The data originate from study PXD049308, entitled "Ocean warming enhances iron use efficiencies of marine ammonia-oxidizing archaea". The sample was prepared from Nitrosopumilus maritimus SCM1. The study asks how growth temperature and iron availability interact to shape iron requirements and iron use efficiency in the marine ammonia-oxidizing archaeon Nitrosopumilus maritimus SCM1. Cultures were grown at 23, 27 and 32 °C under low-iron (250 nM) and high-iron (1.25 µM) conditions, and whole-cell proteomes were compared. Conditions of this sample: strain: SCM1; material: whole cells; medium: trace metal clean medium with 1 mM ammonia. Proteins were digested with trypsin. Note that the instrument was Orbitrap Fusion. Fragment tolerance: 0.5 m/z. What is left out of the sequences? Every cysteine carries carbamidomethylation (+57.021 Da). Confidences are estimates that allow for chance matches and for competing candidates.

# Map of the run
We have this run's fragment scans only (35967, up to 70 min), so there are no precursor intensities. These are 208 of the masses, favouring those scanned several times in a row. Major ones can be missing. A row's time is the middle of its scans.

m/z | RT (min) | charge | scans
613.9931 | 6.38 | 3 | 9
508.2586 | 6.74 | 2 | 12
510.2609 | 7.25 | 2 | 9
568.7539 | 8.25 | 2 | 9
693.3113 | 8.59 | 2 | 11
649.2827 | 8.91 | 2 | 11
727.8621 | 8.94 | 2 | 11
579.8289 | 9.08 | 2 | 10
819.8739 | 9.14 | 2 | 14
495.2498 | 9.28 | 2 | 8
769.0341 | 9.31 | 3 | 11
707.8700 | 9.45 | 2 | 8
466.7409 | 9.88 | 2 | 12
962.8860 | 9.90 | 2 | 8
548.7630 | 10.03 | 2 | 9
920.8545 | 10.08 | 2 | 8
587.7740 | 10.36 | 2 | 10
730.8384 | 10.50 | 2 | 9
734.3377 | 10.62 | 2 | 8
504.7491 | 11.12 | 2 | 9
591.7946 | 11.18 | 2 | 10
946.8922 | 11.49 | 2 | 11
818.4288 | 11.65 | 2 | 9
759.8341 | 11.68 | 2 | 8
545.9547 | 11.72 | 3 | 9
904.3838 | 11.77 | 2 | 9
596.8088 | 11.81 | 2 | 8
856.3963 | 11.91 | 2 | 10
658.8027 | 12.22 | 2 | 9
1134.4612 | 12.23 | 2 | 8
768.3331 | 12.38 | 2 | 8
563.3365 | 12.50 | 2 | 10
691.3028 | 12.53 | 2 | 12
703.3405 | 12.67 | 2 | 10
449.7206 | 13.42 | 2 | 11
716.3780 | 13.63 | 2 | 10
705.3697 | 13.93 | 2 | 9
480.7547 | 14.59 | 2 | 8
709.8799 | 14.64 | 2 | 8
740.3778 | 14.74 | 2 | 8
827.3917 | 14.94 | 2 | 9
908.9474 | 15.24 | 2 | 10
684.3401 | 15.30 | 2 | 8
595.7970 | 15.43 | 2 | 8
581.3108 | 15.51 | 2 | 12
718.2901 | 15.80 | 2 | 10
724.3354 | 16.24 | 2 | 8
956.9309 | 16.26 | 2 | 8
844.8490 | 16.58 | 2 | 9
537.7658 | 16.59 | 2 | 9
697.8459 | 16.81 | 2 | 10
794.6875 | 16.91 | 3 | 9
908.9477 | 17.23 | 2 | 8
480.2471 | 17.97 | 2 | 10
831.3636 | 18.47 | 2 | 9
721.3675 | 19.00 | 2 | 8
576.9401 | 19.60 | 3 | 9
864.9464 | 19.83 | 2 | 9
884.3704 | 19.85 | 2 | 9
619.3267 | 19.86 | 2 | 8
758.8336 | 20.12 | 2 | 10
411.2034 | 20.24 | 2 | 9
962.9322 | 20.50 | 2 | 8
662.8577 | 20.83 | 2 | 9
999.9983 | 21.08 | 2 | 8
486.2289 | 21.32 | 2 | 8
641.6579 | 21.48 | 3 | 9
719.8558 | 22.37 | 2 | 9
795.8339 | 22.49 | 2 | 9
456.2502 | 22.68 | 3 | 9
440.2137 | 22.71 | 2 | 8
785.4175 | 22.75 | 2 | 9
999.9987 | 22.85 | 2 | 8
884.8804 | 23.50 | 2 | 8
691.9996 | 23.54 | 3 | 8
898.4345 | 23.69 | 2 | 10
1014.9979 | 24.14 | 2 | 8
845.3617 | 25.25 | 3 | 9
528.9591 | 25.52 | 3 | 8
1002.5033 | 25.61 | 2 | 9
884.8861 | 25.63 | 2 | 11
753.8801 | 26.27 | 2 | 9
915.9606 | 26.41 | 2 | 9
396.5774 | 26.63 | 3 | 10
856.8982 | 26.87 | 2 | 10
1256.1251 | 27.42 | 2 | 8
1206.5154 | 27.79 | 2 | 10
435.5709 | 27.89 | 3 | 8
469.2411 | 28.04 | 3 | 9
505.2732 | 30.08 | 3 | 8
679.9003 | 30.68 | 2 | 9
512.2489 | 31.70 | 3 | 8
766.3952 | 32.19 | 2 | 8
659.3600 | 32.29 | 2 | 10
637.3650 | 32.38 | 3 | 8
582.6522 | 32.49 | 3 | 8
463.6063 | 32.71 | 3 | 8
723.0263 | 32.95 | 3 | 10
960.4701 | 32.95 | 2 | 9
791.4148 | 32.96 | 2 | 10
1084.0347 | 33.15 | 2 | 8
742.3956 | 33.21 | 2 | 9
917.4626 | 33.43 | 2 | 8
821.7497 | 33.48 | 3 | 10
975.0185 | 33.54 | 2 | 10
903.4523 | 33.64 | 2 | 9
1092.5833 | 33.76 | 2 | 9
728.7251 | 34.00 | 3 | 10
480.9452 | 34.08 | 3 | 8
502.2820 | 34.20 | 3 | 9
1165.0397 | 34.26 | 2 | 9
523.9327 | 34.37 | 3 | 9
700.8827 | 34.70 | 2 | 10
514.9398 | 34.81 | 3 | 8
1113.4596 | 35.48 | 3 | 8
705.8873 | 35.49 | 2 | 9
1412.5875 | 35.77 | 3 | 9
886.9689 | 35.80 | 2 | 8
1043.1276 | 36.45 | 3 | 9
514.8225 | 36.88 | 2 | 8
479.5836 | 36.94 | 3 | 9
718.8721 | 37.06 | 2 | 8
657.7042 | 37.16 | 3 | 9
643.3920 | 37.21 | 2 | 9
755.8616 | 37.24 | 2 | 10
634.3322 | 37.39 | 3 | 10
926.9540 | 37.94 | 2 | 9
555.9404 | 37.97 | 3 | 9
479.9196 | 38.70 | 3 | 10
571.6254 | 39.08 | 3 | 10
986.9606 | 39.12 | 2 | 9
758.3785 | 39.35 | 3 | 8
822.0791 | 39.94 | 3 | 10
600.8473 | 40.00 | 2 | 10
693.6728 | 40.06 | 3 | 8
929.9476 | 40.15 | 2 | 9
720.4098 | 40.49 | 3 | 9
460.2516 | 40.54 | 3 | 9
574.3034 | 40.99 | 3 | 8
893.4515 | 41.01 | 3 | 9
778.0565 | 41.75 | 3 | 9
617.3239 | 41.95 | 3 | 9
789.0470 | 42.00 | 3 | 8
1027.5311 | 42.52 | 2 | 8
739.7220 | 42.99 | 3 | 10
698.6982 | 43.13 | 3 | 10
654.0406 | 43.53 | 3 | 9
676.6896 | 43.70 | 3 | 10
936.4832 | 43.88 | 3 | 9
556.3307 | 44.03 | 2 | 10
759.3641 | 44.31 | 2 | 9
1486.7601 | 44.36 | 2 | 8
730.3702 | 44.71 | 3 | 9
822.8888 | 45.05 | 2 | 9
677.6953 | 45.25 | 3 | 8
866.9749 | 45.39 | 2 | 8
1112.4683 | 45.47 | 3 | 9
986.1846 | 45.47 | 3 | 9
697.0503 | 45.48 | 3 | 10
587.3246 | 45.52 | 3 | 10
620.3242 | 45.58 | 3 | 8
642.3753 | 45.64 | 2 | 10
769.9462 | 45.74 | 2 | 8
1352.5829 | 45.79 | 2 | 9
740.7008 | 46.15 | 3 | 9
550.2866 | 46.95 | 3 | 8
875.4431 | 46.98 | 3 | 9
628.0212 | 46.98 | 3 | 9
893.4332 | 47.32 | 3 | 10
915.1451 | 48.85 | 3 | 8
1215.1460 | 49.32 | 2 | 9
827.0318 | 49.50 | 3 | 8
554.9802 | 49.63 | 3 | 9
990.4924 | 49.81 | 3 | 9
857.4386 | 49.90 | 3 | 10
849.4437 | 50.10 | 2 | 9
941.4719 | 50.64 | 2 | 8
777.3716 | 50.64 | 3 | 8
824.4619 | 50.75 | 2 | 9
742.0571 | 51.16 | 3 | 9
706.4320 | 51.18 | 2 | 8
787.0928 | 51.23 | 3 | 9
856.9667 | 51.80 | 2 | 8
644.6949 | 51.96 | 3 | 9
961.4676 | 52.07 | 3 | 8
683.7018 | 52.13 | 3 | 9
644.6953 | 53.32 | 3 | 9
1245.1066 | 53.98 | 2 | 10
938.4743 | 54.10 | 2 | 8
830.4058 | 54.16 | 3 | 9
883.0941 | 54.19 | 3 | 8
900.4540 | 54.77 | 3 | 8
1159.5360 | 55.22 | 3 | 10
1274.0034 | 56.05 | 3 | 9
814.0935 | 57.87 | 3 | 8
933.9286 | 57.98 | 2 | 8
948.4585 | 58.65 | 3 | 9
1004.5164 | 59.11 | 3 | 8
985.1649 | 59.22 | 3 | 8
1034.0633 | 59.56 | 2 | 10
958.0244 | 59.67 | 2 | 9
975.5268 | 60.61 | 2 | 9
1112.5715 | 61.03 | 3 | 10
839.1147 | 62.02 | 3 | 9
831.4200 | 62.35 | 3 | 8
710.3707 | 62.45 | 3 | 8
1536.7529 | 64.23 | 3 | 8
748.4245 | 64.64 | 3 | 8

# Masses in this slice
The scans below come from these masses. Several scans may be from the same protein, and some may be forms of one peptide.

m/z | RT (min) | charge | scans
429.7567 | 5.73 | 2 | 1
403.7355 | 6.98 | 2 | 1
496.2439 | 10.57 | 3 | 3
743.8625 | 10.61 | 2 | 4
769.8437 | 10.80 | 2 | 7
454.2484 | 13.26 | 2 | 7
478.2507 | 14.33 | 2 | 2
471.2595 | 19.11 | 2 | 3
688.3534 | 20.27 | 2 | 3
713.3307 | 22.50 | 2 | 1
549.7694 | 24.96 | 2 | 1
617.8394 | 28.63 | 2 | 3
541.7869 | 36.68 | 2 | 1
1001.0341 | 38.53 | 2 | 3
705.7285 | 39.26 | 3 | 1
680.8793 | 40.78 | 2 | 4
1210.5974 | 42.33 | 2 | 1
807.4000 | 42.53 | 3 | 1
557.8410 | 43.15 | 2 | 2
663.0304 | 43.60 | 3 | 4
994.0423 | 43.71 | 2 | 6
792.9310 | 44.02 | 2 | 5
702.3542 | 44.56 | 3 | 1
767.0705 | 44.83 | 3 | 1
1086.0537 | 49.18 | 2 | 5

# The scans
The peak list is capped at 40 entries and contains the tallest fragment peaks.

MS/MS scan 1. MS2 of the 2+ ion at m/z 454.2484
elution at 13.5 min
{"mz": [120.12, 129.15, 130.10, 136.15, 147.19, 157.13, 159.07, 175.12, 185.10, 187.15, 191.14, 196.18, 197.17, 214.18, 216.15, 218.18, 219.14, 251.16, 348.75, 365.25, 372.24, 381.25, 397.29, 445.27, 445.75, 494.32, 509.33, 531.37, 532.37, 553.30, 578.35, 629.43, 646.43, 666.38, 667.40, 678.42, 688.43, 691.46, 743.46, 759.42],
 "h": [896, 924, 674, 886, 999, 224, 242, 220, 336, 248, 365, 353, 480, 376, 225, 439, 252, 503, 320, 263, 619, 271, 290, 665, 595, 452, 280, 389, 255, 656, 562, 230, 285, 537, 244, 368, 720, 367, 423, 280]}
Candidate: QILGDYAK
Posterior probability: 0.99
Peak identities: 147.19 = y1 | 129.15 = y1-H2O | 136.15 = Y immonium | 445.27 = prec-H2O^2 | 553.30 = y5 | 666.38 = y6 | 218.18 = y2 | 214.18 = a2 | 509.33 = b5-H2O | 381.25 = y3 | 667.40 = y6 13C

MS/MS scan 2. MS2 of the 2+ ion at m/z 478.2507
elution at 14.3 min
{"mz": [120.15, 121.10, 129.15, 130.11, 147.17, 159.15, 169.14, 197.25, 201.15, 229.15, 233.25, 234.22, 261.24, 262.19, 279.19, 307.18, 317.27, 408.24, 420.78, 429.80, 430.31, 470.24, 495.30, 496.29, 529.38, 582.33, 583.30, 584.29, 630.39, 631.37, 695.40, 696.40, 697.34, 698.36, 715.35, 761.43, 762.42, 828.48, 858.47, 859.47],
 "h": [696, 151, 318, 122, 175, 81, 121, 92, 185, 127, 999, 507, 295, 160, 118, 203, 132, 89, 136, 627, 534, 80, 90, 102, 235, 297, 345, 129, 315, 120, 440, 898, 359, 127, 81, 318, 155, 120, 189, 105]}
Candidate: FIISSTCK
Posterior probability: 0.99
Peak identities: 233.25 = a2 | 695.40 = y6 | 129.15 = y1-H2O | 582.33 = y5 | 261.24 = b2 | 307.18 = y2 | 147.17 = y1 | 495.30 = y4 | 408.24 = y3

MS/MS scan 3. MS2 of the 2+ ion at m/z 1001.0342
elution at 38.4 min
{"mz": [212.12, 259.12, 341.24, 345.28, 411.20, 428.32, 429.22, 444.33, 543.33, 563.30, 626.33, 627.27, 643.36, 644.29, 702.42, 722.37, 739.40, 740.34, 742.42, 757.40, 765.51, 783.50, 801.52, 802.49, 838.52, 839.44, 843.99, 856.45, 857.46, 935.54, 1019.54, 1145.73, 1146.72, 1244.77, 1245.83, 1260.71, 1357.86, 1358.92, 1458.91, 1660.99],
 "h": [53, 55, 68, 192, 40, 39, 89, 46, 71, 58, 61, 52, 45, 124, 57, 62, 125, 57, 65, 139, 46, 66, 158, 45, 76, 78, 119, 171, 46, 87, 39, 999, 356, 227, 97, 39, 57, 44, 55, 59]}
Candidate: NPESDTLVPIGLGTYVPTK
Posterior probability: 0.99
Peak identities: 1145.73 = y11 | 1146.72 = y11 13C | 1244.77 = y12 | 345.28 = y3 | 856.45 = b8 | 757.40 = b7 | 739.40 = b7-H2O | 644.29 = b6 | 1245.83 = y12 13C | 935.54 = y9 or b9-H2O | 839.44 = b8-NH3 | 838.52 = b8-H2O | 543.33 = b5 | 341.24 = b3 | 626.33 = b6-H2O | 1660.99 = y16 | 1357.86 = y13 | 1458.91 = y14 | 212.12 = b2 | 444.33 = y4 | 765.51 = y7 | 857.46 = b8 13C | 1358.92 = y13 13C | 411.20 = b4-NH3 | 428.32 = b4

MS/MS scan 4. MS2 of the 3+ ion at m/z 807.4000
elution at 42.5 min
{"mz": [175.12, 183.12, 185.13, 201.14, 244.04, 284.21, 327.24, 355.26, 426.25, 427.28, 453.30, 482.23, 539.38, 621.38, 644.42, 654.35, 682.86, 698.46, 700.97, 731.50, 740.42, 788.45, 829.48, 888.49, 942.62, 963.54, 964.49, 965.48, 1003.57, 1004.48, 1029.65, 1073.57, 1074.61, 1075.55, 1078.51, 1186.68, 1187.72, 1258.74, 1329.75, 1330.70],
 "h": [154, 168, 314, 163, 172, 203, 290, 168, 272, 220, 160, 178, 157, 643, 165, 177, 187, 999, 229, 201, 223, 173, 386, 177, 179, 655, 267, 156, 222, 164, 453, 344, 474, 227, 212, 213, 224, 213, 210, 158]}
Candidate: AANTISLLDDVTQDPNMPSYVR
Posterior probability: 0.60
Alternatives: anything else, 0.40
Peak identities: 963.54 = y8 | 621.38 = y5 | 1073.57 = y19-H2O^2 or b20^2 | 964.49 = y8 13C | 1078.51 = y9 | 482.23 = y8^2 | 654.35 = y11^2 or b7-NH3 | 453.30 = b5-H2O | 175.12 = y1

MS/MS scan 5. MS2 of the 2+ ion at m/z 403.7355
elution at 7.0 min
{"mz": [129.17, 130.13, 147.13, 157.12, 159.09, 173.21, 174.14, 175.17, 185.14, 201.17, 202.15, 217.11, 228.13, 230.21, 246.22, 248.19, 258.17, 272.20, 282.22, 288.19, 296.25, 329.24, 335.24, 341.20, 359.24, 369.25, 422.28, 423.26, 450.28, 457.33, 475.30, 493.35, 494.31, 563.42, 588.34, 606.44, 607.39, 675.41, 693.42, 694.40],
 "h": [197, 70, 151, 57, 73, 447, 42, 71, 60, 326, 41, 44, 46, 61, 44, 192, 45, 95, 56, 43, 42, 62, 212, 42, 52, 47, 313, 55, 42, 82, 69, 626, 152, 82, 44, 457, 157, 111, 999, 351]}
Candidate: ISIASSTK
Posterior probability: 0.99
Peak identities: 693.42 = y7 | 493.35 = y5 | 606.44 = y6 | 173.21 = a2 | 694.40 = y7 13C | 201.17 = b2 | 422.28 = y4 | 335.24 = y3 | 129.17 = y1-H2O | 248.19 = y2 | 607.39 = y6 13C | 494.31 = y5 13C | 147.13 = y1 | 675.41 = y7-H2O | 475.30 = y5-H2O | 230.21 = y2-H2O | 423.26 = y4 13C | 588.34 = y6-H2O | 296.25 = b3-H2O

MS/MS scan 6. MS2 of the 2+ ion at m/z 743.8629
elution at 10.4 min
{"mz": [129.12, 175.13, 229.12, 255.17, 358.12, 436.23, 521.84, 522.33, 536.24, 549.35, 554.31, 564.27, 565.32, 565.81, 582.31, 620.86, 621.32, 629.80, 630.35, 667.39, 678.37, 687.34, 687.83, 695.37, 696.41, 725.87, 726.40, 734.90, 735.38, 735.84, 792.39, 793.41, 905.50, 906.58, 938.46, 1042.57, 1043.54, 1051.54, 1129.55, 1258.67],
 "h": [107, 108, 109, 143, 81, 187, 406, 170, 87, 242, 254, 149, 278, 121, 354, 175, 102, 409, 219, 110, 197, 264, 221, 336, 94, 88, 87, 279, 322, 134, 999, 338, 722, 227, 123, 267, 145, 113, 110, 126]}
Candidate: IDESHINEISSSR
Posterior probability: 0.99
Peak identities: 792.39 = y7 | 905.50 = y8 | 629.80 = y11^2 | 521.84 = y9^2 | 582.31 = b5 | 793.41 = y7 13C | 695.37 = b6 | 734.90 = prec-H2O^2 | 565.32 = y10^2 | 1042.57 = y9 | 687.34 = y12^2 | 554.31 = a5 | 549.35 = y5 | 906.58 = y8 13C | 678.37 = y6 | 436.23 = y4 | 620.86 = y11-H2O^2 | 564.27 = b5-H2O | 1043.54 = y9 13C | 1258.67 = y11 | 938.46 = b8 | 1051.54 = b9 | 1129.55 = y10 | 667.39 = a6 | 229.12 = b2 | 175.13 = y1 | 696.41 = b6 13C | 358.12 = b3

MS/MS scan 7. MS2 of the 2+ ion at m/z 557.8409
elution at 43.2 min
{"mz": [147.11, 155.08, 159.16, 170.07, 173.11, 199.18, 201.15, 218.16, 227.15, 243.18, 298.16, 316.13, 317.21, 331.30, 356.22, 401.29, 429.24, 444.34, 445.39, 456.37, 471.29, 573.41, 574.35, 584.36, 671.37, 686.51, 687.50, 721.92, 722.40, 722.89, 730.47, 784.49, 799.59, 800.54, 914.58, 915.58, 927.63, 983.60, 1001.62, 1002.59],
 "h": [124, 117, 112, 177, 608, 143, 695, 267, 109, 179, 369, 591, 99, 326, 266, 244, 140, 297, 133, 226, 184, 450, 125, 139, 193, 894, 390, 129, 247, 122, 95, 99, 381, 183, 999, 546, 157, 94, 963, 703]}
Candidate: LSDILEIIAK
Posterior probability: 0.99
Peak identities: 914.58 = y8 | 1001.62 = y9 | 686.51 = y6 | 1002.59 = y9 13C | 201.15 = b2 | 173.11 = a2 | 316.13 = b3 | 915.58 = y8 13C | 573.41 = y5 | 687.50 = y6 13C | 799.59 = y7 | 298.16 = b3-H2O | 331.30 = y3 | 444.34 = y4 | 218.16 = y2 | 401.29 = a4 | 671.37 = b6 | 800.54 = y7 13C | 429.24 = b4 | 574.35 = y5 13C | 147.11 = y1 | 784.49 = b7 | 983.60 = y9-H2O

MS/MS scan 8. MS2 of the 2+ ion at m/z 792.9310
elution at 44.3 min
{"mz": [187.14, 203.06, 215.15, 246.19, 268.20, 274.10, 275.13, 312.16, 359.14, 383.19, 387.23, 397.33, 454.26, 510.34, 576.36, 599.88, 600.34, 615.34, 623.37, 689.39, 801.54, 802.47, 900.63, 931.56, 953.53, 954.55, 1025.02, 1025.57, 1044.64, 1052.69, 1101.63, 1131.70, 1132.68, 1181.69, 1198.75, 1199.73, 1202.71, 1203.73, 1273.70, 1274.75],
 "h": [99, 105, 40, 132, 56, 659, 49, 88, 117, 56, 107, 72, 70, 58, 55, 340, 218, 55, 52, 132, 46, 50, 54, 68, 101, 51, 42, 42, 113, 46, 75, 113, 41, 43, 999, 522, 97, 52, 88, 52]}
Candidate: SDAIPGLEILTNDVK
Posterior probability: 0.99
Peak identities: 1198.75 = y11 | 274.10 = b3 | 1199.73 = y11 13C | 599.88 = y11^2 | 246.19 = y2 | 689.39 = y6 | 359.14 = a4 | 1044.64 = y9 | 387.23 = b4 | 203.06 = b2 | 1101.63 = y10 | 931.56 = y8 | 576.36 = y5 | 802.47 = y7 | 1181.69 = y11-NH3

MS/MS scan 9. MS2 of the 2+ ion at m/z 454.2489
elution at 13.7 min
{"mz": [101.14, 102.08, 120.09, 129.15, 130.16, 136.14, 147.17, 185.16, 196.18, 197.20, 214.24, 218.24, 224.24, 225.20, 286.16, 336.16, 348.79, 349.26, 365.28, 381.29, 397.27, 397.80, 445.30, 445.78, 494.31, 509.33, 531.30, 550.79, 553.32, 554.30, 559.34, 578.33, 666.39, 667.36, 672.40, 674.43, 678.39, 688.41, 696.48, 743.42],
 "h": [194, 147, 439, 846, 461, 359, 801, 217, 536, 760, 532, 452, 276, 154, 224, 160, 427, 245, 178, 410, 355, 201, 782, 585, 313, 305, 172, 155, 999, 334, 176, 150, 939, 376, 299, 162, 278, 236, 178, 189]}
The same precursor as scan 1 and at about the same time. The peaks in common include scan 1's y1, y2, y3, y5 and y6.
Candidate: QILGDYAK
Posterior probability: 0.99
Peak identities: 553.32 = y5 | 666.39 = y6 | 129.15 = y1-H2O | 147.17 = y1 | 445.30 = prec-H2O^2 | 214.24 = a2 | 218.24 = y2 | 381.29 = y3 | 667.36 = y6 13C | 136.14 = Y immonium | 554.30 = y5 13C | 509.33 = b5-H2O | 672.40 = b6-H2O | 224.24 = b2-H2O | 101.14 = a1 | 743.42 = b7-H2O

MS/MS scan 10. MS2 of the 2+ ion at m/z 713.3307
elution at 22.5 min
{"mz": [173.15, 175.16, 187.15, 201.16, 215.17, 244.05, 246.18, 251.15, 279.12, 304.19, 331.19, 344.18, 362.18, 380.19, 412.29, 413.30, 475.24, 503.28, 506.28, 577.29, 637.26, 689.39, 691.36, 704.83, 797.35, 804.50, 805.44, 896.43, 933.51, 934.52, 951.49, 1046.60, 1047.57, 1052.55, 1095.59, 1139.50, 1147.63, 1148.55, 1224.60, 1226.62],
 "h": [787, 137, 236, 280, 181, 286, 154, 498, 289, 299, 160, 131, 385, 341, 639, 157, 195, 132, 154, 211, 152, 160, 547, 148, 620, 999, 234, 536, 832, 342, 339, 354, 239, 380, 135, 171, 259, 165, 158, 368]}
Candidate: DYTLELNASDER
Posterior probability: 0.99
Peak identities: 804.50 = y7 | 933.51 = y8 | 691.36 = y6 | 251.15 = a2 | 362.18 = b3-H2O | 1046.60 = y9 | 934.52 = y8 13C | 380.19 = b3 | 304.19 = y2 | 279.12 = b2 | 1147.63 = y10 | 1047.57 = y9 13C | 805.44 = y7 13C | 577.29 = y5 | 475.24 = b4-H2O | 1148.55 = y10 13C | 506.28 = y4 | 175.16 = y1

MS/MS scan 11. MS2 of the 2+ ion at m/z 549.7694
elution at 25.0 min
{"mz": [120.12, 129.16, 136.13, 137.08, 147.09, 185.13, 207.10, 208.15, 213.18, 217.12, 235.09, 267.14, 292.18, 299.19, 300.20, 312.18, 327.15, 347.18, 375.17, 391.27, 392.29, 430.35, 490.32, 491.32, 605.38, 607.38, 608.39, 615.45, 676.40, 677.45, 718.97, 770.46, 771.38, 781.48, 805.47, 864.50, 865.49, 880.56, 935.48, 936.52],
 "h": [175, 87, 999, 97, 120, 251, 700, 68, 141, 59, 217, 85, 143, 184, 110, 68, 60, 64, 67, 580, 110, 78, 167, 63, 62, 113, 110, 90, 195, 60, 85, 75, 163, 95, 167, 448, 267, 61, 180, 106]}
Candidate: YAGMADVPFK
Posterior probability: 0.99
Peak identities: 207.10 = a2 | 391.27 = y3 | 864.50 = y8 | 865.49 = y8 13C | 235.09 = b2 | 676.40 = y6 | 935.48 = y9 | 120.12 = F immonium | 490.32 = y4 | 805.47 = b8 | 292.18 = b3 | 147.09 = y1 | 392.29 = y3 13C | 936.52 = y9 13C | 129.16 = y1-H2O | 491.32 = y4 13C | 605.38 = y5 | 677.45 = y6 13C | 217.12 = b2-H2O

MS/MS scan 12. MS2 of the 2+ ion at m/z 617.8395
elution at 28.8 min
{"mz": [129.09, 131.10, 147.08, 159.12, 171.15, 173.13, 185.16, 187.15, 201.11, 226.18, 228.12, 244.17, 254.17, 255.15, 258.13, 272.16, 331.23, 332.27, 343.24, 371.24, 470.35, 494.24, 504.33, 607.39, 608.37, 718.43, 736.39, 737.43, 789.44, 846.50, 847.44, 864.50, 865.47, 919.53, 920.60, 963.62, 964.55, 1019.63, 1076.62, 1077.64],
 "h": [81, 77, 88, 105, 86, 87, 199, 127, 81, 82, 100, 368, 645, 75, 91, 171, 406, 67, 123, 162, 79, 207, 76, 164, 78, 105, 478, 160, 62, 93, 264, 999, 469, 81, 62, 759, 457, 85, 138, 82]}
Candidate: ASIVQELYSPK
Posterior probability: 0.99
Peak identities: 864.50 = y7 | 963.62 = y8 | 254.17 = b3-H2O | 736.39 = y6 | 865.47 = y7 13C | 964.55 = y8 13C | 331.23 = y3 | 244.17 = y2 or a3 | 847.44 = y7-NH3 | 494.24 = y4 | 272.16 = b3 | 607.39 = y5 | 371.24 = b4 | 737.43 = y6 13C | 1076.62 = y9 | 343.24 = a4 | 159.12 = b2 | 718.43 = y6-H2O | 846.50 = y7-H2O | 147.08 = y1 | 1077.64 = y9 13C | 226.18 = y2-H2O | 129.09 = y1-H2O | 608.37 = y5 13C | 131.10 = a2

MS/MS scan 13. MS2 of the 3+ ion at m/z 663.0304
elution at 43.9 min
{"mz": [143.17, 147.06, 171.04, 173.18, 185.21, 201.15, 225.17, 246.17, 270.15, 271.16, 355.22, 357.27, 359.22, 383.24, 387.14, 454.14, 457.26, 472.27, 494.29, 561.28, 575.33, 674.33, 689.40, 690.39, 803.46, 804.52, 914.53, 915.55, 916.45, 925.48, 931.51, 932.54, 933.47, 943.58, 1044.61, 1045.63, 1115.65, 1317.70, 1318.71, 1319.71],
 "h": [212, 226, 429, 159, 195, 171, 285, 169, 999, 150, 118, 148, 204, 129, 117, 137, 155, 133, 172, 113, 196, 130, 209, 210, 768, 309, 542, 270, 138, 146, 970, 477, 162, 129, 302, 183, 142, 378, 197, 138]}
Candidate: GLVISSISDAIQNNSELVK
Posterior probability: 0.99
Peak identities: 270.15 = b3 | 931.51 = y8 | 803.46 = y7 | 932.54 = y8 13C | 171.04 = b2 | 1317.70 = y12 | 804.52 = y7 13C | 1044.61 = y9 | 147.06 = y1 | 143.17 = a2 | 689.40 = y6 | 359.22 = y3 | 1318.71 = y12 13C | 575.33 = y5 | 1045.63 = y9 13C | 246.17 = y2 | 925.48 = b10-H2O | 1115.65 = y10 | 472.27 = b10^2 | 383.24 = b4 | 943.58 = b10 | 355.22 = a4

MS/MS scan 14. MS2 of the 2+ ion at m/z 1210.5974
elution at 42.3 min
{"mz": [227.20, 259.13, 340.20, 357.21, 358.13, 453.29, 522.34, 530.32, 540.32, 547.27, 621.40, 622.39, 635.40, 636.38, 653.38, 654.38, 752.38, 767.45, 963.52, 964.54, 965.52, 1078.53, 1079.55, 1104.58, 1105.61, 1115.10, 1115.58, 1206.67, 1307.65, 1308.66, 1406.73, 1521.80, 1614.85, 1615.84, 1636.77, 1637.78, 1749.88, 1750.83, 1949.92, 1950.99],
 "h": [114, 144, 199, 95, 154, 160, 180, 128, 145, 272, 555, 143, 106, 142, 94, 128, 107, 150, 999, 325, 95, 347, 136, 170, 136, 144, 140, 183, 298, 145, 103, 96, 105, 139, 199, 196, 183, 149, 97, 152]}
Candidate: AANTISLLDDVTQDPNMPSYVR
Posterior probability: 0.99
Peak identities: 963.52 = y8 | 621.40 = y5 | 1078.53 = y9 | 964.54 = y8 13C | 1307.65 = y11 | 1636.77 = y14 | 340.20 = b4-H2O | 1637.78 = y14 13C | 1206.67 = y10 | 1749.88 = y15 | 453.29 = b5-H2O | 358.13 = b4 | 767.45 = b8-NH3 | 1750.83 = y15 13C | 540.32 = b6-H2O | 1308.66 = y11 13C | 622.39 = y5 13C | 1079.55 = y9 13C | 530.32 = a6 | 654.38 = b7-NH3 | 752.38 = y6 | 1406.73 = y12 | 1949.92 = y17 | 1521.80 = y13 | 653.38 = b7-H2O

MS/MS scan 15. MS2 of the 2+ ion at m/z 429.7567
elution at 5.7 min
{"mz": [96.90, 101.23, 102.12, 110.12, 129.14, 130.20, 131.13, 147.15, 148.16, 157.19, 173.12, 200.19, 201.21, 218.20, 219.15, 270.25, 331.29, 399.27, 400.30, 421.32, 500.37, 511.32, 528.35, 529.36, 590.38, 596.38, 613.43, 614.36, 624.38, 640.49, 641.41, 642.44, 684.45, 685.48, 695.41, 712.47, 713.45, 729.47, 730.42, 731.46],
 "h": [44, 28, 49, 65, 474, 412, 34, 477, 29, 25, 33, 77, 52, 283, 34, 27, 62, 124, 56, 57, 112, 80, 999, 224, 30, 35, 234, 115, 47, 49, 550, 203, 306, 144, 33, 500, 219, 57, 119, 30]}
Candidate: RLEEIAK
Posterior probability: 0.99
Peak identities: 528.35 = b4 | 641.41 = b5 | 712.47 = b6 | 147.15 = y1 | 129.14 = a1 | 684.45 = a6 or y6-H2O | 218.20 = y2 | 613.43 = a5 | 529.36 = b4 13C | 713.45 = b6 13C | 642.44 = b5 13C | 399.27 = b3 | 500.37 = a4 | 511.32 = b4-NH3 | 200.19 = y2-H2O | 331.29 = y3 | 624.38 = b5-NH3 | 695.41 = b6-NH3 | 270.25 = b2

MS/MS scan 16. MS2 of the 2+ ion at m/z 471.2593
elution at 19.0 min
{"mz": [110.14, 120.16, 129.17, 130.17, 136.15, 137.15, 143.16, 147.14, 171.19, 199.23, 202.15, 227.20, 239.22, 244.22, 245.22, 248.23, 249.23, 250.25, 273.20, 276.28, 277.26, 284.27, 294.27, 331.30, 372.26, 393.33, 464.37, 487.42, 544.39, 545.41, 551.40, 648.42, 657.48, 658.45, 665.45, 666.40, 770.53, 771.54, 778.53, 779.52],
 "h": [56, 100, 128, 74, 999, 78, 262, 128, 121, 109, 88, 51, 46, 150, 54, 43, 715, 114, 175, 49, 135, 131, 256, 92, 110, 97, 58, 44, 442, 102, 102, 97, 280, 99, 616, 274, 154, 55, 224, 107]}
Candidate: YLNSAVFK
Posterior probability: 0.99
Peak identities: 249.23 = a2 | 665.45 = y6 | 666.40 = y6 13C | 294.27 = y2 | 778.53 = y7 | 277.26 = b2 | 129.17 = y1-H2O | 147.14 = y1 | 779.52 = y7 13C | 551.40 = y5 | 120.16 = F immonium | 393.33 = y3 | 648.42 = b6 | 464.37 = y4

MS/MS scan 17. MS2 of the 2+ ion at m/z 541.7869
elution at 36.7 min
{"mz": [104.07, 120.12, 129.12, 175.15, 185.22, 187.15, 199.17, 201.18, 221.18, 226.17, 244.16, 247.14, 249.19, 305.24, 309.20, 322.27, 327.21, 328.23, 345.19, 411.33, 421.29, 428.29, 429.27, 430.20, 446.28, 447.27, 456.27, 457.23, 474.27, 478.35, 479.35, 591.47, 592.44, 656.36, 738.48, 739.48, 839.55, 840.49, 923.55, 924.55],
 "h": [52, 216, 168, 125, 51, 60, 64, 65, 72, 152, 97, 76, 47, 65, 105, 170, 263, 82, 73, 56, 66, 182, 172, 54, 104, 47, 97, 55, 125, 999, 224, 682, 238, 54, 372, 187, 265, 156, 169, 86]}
Candidate: ENTFLGVFR
Posterior probability: 0.99
Peak identities: 478.35 = y4 | 591.47 = y5 | 738.48 = y6 | 839.55 = y7 | 327.21 = b3-H2O | 592.44 = y5 13C | 479.35 = y4 13C | 120.12 = F immonium | 739.48 = y6 13C | 322.27 = y2 | 840.49 = y7 13C | 226.17 = b2-H2O | 474.27 = b4-H2O | 175.15 = y1 | 244.16 = b2 | 345.19 = b3 | 421.29 = y3 | 305.24 = y2-NH3 | 411.33 = y7-H2O^2

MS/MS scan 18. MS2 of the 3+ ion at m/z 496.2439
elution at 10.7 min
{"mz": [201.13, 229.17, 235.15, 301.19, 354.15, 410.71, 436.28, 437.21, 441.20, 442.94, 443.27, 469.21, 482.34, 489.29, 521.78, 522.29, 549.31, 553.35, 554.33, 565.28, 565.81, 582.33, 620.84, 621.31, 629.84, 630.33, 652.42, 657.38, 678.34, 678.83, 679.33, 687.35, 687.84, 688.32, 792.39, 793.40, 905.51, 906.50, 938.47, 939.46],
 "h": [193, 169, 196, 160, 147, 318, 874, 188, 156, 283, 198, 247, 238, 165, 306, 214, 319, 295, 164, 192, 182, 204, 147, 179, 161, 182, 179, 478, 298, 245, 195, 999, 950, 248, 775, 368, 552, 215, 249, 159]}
The same neutral mass as scan 6, at another charge and at about the same time. Recurring here: scan 6's y5, y6, y7, y8, y9^2, y10^2, y11^2 and y12^2.
Candidate: IDESHINEISSSR
Posterior probability: 0.99
Peak identities: 687.35 = y12^2 | 436.28 = y4 | 792.39 = y7 | 905.51 = y8 | 793.40 = y7 13C | 549.31 = y5 | 521.78 = y9^2 | 678.34 = y6 | 938.47 = b8 | 906.50 = y8 13C | 582.33 = b5 | 201.13 = a2 | 565.28 = y10^2 | 437.21 = y4 13C | 229.17 = b2 | 629.84 = y11^2 | 939.46 = b8 13C | 620.84 = y11-H2O^2

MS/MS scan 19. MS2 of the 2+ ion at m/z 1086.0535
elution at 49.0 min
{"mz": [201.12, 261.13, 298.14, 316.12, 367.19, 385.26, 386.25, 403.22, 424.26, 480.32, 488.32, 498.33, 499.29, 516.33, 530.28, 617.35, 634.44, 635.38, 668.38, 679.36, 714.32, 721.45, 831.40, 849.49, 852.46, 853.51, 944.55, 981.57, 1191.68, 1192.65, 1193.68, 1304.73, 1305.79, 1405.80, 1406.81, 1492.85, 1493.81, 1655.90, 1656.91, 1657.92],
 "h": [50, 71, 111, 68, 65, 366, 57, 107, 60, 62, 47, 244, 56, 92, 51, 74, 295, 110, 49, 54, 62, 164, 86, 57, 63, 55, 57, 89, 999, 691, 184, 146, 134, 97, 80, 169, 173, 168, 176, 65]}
Candidate: DSLSIYSTLPIEMSPLYNK
Posterior probability: 0.99
Peak identities: 1191.68 = y10 | 1192.65 = y10 13C | 385.26 = b4-H2O | 634.44 = y5 | 498.33 = b5-H2O | 1656.91 = y14 13C | 1493.81 = y13 13C | 1492.85 = y13 | 1655.90 = y14 | 721.45 = y6 | 1304.73 = y11 | 1305.79 = y11 13C | 298.14 = b3-H2O | 635.38 = y5 13C | 403.22 = b4 | 1405.80 = y12 | 516.33 = b5 | 981.57 = y8 | 1406.81 = y12 13C | 617.35 = y5-NH3 | 261.13 = y2 | 316.12 = b3 | 852.46 = y7 | 424.26 = y3 | 849.49 = b8-H2O | 679.36 = b6 | 488.32 = a5

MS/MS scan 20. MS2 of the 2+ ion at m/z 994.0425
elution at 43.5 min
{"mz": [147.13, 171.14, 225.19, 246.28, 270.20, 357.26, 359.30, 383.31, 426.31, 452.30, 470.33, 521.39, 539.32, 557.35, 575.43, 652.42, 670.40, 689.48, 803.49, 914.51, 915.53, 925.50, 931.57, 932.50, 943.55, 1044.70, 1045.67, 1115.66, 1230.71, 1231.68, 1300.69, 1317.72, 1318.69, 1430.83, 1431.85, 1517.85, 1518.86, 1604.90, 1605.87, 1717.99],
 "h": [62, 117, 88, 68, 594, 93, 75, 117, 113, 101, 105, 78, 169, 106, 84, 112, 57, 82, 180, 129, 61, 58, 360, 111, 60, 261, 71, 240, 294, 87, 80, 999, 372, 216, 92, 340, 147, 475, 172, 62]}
Same neutral mass as scan 13, at another charge and at about the same time. Shared peaks include that scan's y3, y5, y6, y7, y8, y9, y10 and y12.
Candidate: GLVISSISDAIQNNSELVK
Posterior probability: 0.99
Peak identities: 1317.72 = y12 | 270.20 = b3 | 1604.90 = y15 | 1318.69 = y12 13C | 931.57 = y8 | 1517.85 = y14 | 1230.71 = y11 | 1044.70 = y9 | 1115.66 = y10 | 1430.83 = y13 | 803.49 = y7 | 1605.87 = y15 13C | 539.32 = b6-H2O | 1518.86 = y14 13C | 914.51 = y8-NH3 | 383.31 = b4 | 171.14 = b2 | 652.42 = b7-H2O | 932.50 = y8 13C | 557.35 = b6 | 470.33 = b5 | 452.30 = b5-H2O | 1431.85 = y13 13C | 1231.68 = y11 13C | 575.43 = y5 | 689.48 = y6 | 1300.69 = y12-NH3 | 359.30 = y3 | 1045.67 = y9 13C | 246.28 = y2 | 147.13 = y1 | 1717.99 = y16 | 943.55 = b10 | 925.50 = b10-H2O | 670.40 = b7

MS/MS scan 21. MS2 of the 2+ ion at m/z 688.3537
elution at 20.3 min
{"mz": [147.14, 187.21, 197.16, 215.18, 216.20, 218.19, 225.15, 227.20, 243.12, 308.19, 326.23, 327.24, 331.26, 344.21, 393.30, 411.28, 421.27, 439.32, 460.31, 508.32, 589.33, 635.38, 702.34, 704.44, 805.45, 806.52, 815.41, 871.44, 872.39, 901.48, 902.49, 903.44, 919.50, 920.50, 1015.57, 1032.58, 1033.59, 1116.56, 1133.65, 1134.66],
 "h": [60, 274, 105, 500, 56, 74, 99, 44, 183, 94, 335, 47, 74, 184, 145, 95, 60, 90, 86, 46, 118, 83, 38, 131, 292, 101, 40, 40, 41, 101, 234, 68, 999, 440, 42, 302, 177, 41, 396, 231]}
Candidate: ELTINTDEELAK
Posterior probability: 0.99
Peak identities: 919.50 = y8 | 215.18 = a2 | 920.50 = y8 13C | 1133.65 = y10 | 326.23 = b3-H2O | 1032.58 = y9 | 805.45 = y7 | 902.49 = y8-NH3 | 1134.66 = y10 13C | 344.21 = b3 | 243.12 = b2 | 1033.59 = y9 13C | 704.44 = y6 | 589.33 = y5 | 806.52 = y7 13C | 901.48 = y8-H2O | 225.15 = b2-H2O | 439.32 = b4-H2O | 460.31 = y4 | 218.19 = y2 | 331.26 = y3 | 903.44 = y8-NH3 13C | 147.14 = y1 | 1015.57 = y9-NH3 | 1116.56 = y10-NH3

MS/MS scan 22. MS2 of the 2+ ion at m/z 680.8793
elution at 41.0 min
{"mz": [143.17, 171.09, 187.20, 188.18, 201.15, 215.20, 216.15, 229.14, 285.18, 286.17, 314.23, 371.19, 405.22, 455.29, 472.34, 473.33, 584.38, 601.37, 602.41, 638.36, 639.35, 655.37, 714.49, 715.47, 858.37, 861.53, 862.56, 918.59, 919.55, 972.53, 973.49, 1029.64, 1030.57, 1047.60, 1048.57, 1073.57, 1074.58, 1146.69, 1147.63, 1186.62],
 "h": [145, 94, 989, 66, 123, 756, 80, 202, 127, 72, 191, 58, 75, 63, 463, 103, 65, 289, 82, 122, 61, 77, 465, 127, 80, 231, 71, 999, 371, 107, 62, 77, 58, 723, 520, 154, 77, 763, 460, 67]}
Candidate: TIVEGFLEPLSR
Posterior probability: 0.99
Peak identities: 918.59 = y8 | 187.20 = a2 | 1146.69 = y10 | 215.20 = b2 | 1047.60 = y9 | 1048.57 = y9 13C | 714.49 = y6 | 472.34 = y4 | 1147.63 = y10 13C | 919.55 = y8 13C | 601.37 = y5 | 861.53 = y7 | 314.23 = b3 | 715.47 = y6 13C | 473.33 = y4 13C | 602.41 = y5 13C | 1029.64 = y9-H2O | 862.56 = y7 13C | 1186.62 = b11 | 584.38 = y5-NH3 | 455.29 = y4-NH3

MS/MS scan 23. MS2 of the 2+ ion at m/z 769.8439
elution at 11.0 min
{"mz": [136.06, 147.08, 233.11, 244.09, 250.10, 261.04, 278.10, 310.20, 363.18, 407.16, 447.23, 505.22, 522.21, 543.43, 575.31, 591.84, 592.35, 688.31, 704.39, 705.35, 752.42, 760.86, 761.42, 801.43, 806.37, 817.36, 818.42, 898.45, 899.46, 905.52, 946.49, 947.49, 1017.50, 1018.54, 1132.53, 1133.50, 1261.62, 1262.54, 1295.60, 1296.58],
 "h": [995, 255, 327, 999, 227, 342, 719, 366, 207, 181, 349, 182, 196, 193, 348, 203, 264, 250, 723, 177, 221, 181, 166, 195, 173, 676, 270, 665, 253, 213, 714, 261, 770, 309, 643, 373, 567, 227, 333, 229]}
Candidate: YNEDAEIEQHYK
Posterior probability: 0.99
Peak identities: 1017.50 = y8 | 704.39 = y5 | 278.10 = b2 | 946.49 = y7 | 817.36 = y6 | 1132.53 = y9 | 1261.62 = y10 | 1133.50 = y9 13C | 310.20 = y2 | 447.23 = y3 | 575.31 = y4 | 261.04 = b2-NH3 | 1018.54 = y8 13C | 818.42 = y6 13C | 947.49 = y7 13C | 147.08 = y1 | 1262.54 = y10 13C | 250.10 = a2 | 522.21 = b4 | 505.22 = b4-NH3 | 407.16 = b3 | 760.86 = prec-H2O^2 | 705.35 = y5 13C

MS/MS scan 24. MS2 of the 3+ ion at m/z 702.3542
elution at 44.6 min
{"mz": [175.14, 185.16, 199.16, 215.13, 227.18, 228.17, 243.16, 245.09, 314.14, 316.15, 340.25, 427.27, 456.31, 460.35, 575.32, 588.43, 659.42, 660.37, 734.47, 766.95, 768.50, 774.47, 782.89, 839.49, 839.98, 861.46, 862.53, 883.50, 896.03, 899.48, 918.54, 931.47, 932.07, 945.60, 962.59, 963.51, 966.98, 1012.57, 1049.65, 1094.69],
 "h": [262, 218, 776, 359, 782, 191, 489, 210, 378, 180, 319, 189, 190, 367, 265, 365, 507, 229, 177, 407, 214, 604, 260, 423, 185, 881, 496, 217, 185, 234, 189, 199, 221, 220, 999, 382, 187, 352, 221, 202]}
Candidate: IIILDEADEMTSDAQTALR
Posterior probability: 0.99
Peak identities: 962.59 = y9 | 861.46 = y8 | 227.18 = b2 | 199.16 = a2 | 774.47 = y7 | 659.42 = y6 | 862.53 = y8 13C | 963.51 = y9 13C | 460.35 = y4 | 588.43 = y5 | 1012.57 = b9 | 340.25 = b3 | 175.14 = y1 | 660.37 = y6 13C | 883.50 = b8 or y16^2 | 768.50 = b7

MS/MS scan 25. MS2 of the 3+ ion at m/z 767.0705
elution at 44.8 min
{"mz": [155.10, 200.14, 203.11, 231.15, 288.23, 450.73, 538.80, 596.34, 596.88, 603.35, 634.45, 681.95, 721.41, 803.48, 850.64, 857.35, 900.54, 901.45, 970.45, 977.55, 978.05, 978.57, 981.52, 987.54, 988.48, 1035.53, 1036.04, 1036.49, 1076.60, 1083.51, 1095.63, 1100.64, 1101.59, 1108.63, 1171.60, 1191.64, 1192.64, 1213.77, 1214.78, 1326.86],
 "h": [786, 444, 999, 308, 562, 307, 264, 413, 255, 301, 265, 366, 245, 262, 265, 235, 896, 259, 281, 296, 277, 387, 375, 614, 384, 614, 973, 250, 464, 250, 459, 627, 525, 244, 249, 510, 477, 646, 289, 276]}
Relative to scan 19, this peptide measures about 128.10 Da heavier. Shared peaks include that scan's y5, y6, y8 and y10.
Candidate: KDSLSIYSTLPIEMSPLYNK
Posterior probability: 0.90
Peak identities: 1191.64 = y10 | 1192.64 = y10 13C | 596.34 = y10^2 | 981.52 = y8 | 603.35 = b11^2 | 977.55 = b9-H2O | 634.45 = y5 | 721.41 = y6 | 1108.63 = b10

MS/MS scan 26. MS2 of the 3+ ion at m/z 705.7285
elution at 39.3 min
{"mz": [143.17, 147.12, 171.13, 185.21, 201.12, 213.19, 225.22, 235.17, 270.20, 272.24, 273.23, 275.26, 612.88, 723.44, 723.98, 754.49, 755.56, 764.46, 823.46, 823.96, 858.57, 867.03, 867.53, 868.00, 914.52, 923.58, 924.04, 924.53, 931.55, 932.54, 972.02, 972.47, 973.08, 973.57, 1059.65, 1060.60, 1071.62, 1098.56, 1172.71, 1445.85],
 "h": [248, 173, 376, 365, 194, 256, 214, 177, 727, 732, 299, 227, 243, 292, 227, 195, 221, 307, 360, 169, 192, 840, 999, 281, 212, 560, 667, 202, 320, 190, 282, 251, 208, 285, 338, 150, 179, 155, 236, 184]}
Against scan 20, the neutral mass is about 128.09 Da heavier. The peaks in common include that scan's b2, b3 and y1. Shifted by that mass: scan 20's y7 to 931.55 (y8 here), y8 to 1059.65 (y9 here), y9 to 1172.71 (y10 here), y12 to 1445.85 (y13 here).
Candidate: GLVISSISDAIQNNSELVKK
Posterior probability: 0.99
Peak identities: 867.03 = y16^2 | 270.20 = b3 | 923.58 = y17^2 | 171.13 = b2 | 823.46 = y15^2 | 1059.65 = y9 | 931.55 = y8 | 723.44 = y13^2 | 143.17 = a2 | 1172.71 = y10 | 275.26 = y2 | 914.52 = y8-NH3 or y17-H2O^2 | 932.54 = y8 13C | 1445.85 = y13 | 147.12 = y1 | 1060.60 = y9 13C

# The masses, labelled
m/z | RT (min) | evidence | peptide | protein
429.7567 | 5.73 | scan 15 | RLEEIAK | Replication factor C small subunit (A9A308)
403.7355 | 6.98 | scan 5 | ISIASSTK | FeS assembly protein SufD (A9A1A6)
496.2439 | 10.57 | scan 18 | IDESHINEISSSR | FeS assembly protein SufD (A9A1A6)
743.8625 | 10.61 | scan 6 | IDESHINEISSSR | FeS assembly protein SufD (A9A1A6)
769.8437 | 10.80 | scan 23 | YNEDAEIEQHYK | FeS assembly protein SufD (A9A1A6)
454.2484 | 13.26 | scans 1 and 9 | QILGDYAK | Replication factor C small subunit (A9A308)
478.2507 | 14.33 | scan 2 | FIISSTCK | Uncharacterized protein (A9A149)
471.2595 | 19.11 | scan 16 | YLNSAVFK | Replication factor C small subunit (A9A308)
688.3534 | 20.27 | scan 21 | ELTINTDEELAK | FeS assembly protein SufD (A9A1A6)
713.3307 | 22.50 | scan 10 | DYTLELNASDER | Replication factor C small subunit (A9A308)
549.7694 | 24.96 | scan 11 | YAGMADVPFK | Replication factor C small subunit (A9A308)
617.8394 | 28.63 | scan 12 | ASIVQELYSPK | FeS assembly protein SufD (A9A1A6)
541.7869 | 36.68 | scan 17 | ENTFLGVFR | pfdA
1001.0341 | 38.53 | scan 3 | NPESDTLVPIGLGTYVPTK | pfdA
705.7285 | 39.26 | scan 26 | GLVISSISDAIQNNSELVKK | FeS assembly protein SufD (A9A1A6)
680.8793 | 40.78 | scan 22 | TIVEGFLEPLSR | FeS assembly protein SufD (A9A1A6)
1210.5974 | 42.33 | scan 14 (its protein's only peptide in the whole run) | AANTISLLDDVTQDPNMPSYVR | UPF0147 protein Nmar_0307 (A9A419) (rests on one peptide)
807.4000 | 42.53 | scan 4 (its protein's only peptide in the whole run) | AANTISLLDDVTQDPNMPSYVR (uncertain) | UPF0147 protein Nmar_0307 (A9A419), if the peptide is right (rests on one peptide)
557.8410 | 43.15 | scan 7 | LSDILEIIAK | Replication factor C small subunit (A9A308)
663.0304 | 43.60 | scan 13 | GLVISSISDAIQNNSELVK | FeS assembly protein SufD (A9A1A6)
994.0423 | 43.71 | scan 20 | GLVISSISDAIQNNSELVK | FeS assembly protein SufD (A9A1A6)
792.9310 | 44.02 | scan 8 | SDAIPGLEILTNDVK | FeS assembly protein SufD (A9A1A6)
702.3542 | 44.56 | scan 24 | IIILDEADEMTSDAQTALR | Replication factor C small subunit (A9A308)
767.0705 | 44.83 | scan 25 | KDSLSIYSTLPIEMSPLYNK | FeS assembly protein SufD (A9A1A6)
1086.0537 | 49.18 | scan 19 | DSLSIYSTLPIEMSPLYNK | FeS assembly protein SufD (A9A1A6)

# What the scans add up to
- Scans 1, 7, 9, 10, 11, 15, 16 and 24: 7 peptides of Replication factor C small subunit (Nmar_0240, A9A308). These scans cover residues 62-81, 96-124, 170-176, 267-274 and 280-289 of its 316 residues.
- Scans 3 and 17: 2 peptides of Prefoldin subunit alpha (pfdA, A9A592). These scans cover residues 27-35 and 50-68 of its 145 residues.
- Scans 5, 6, 8, 12, 13, 18, 19, 20, 21, 22, 23, 25 and 26: 11 peptides of FeS assembly protein SufD (Nmar_0496, A9A1A6). These scans cover residues 9-21, 32-51, 63-70, 110-129, 194-204, 355-369, 400-411, 433-444 and 453-464 of its 466 residues.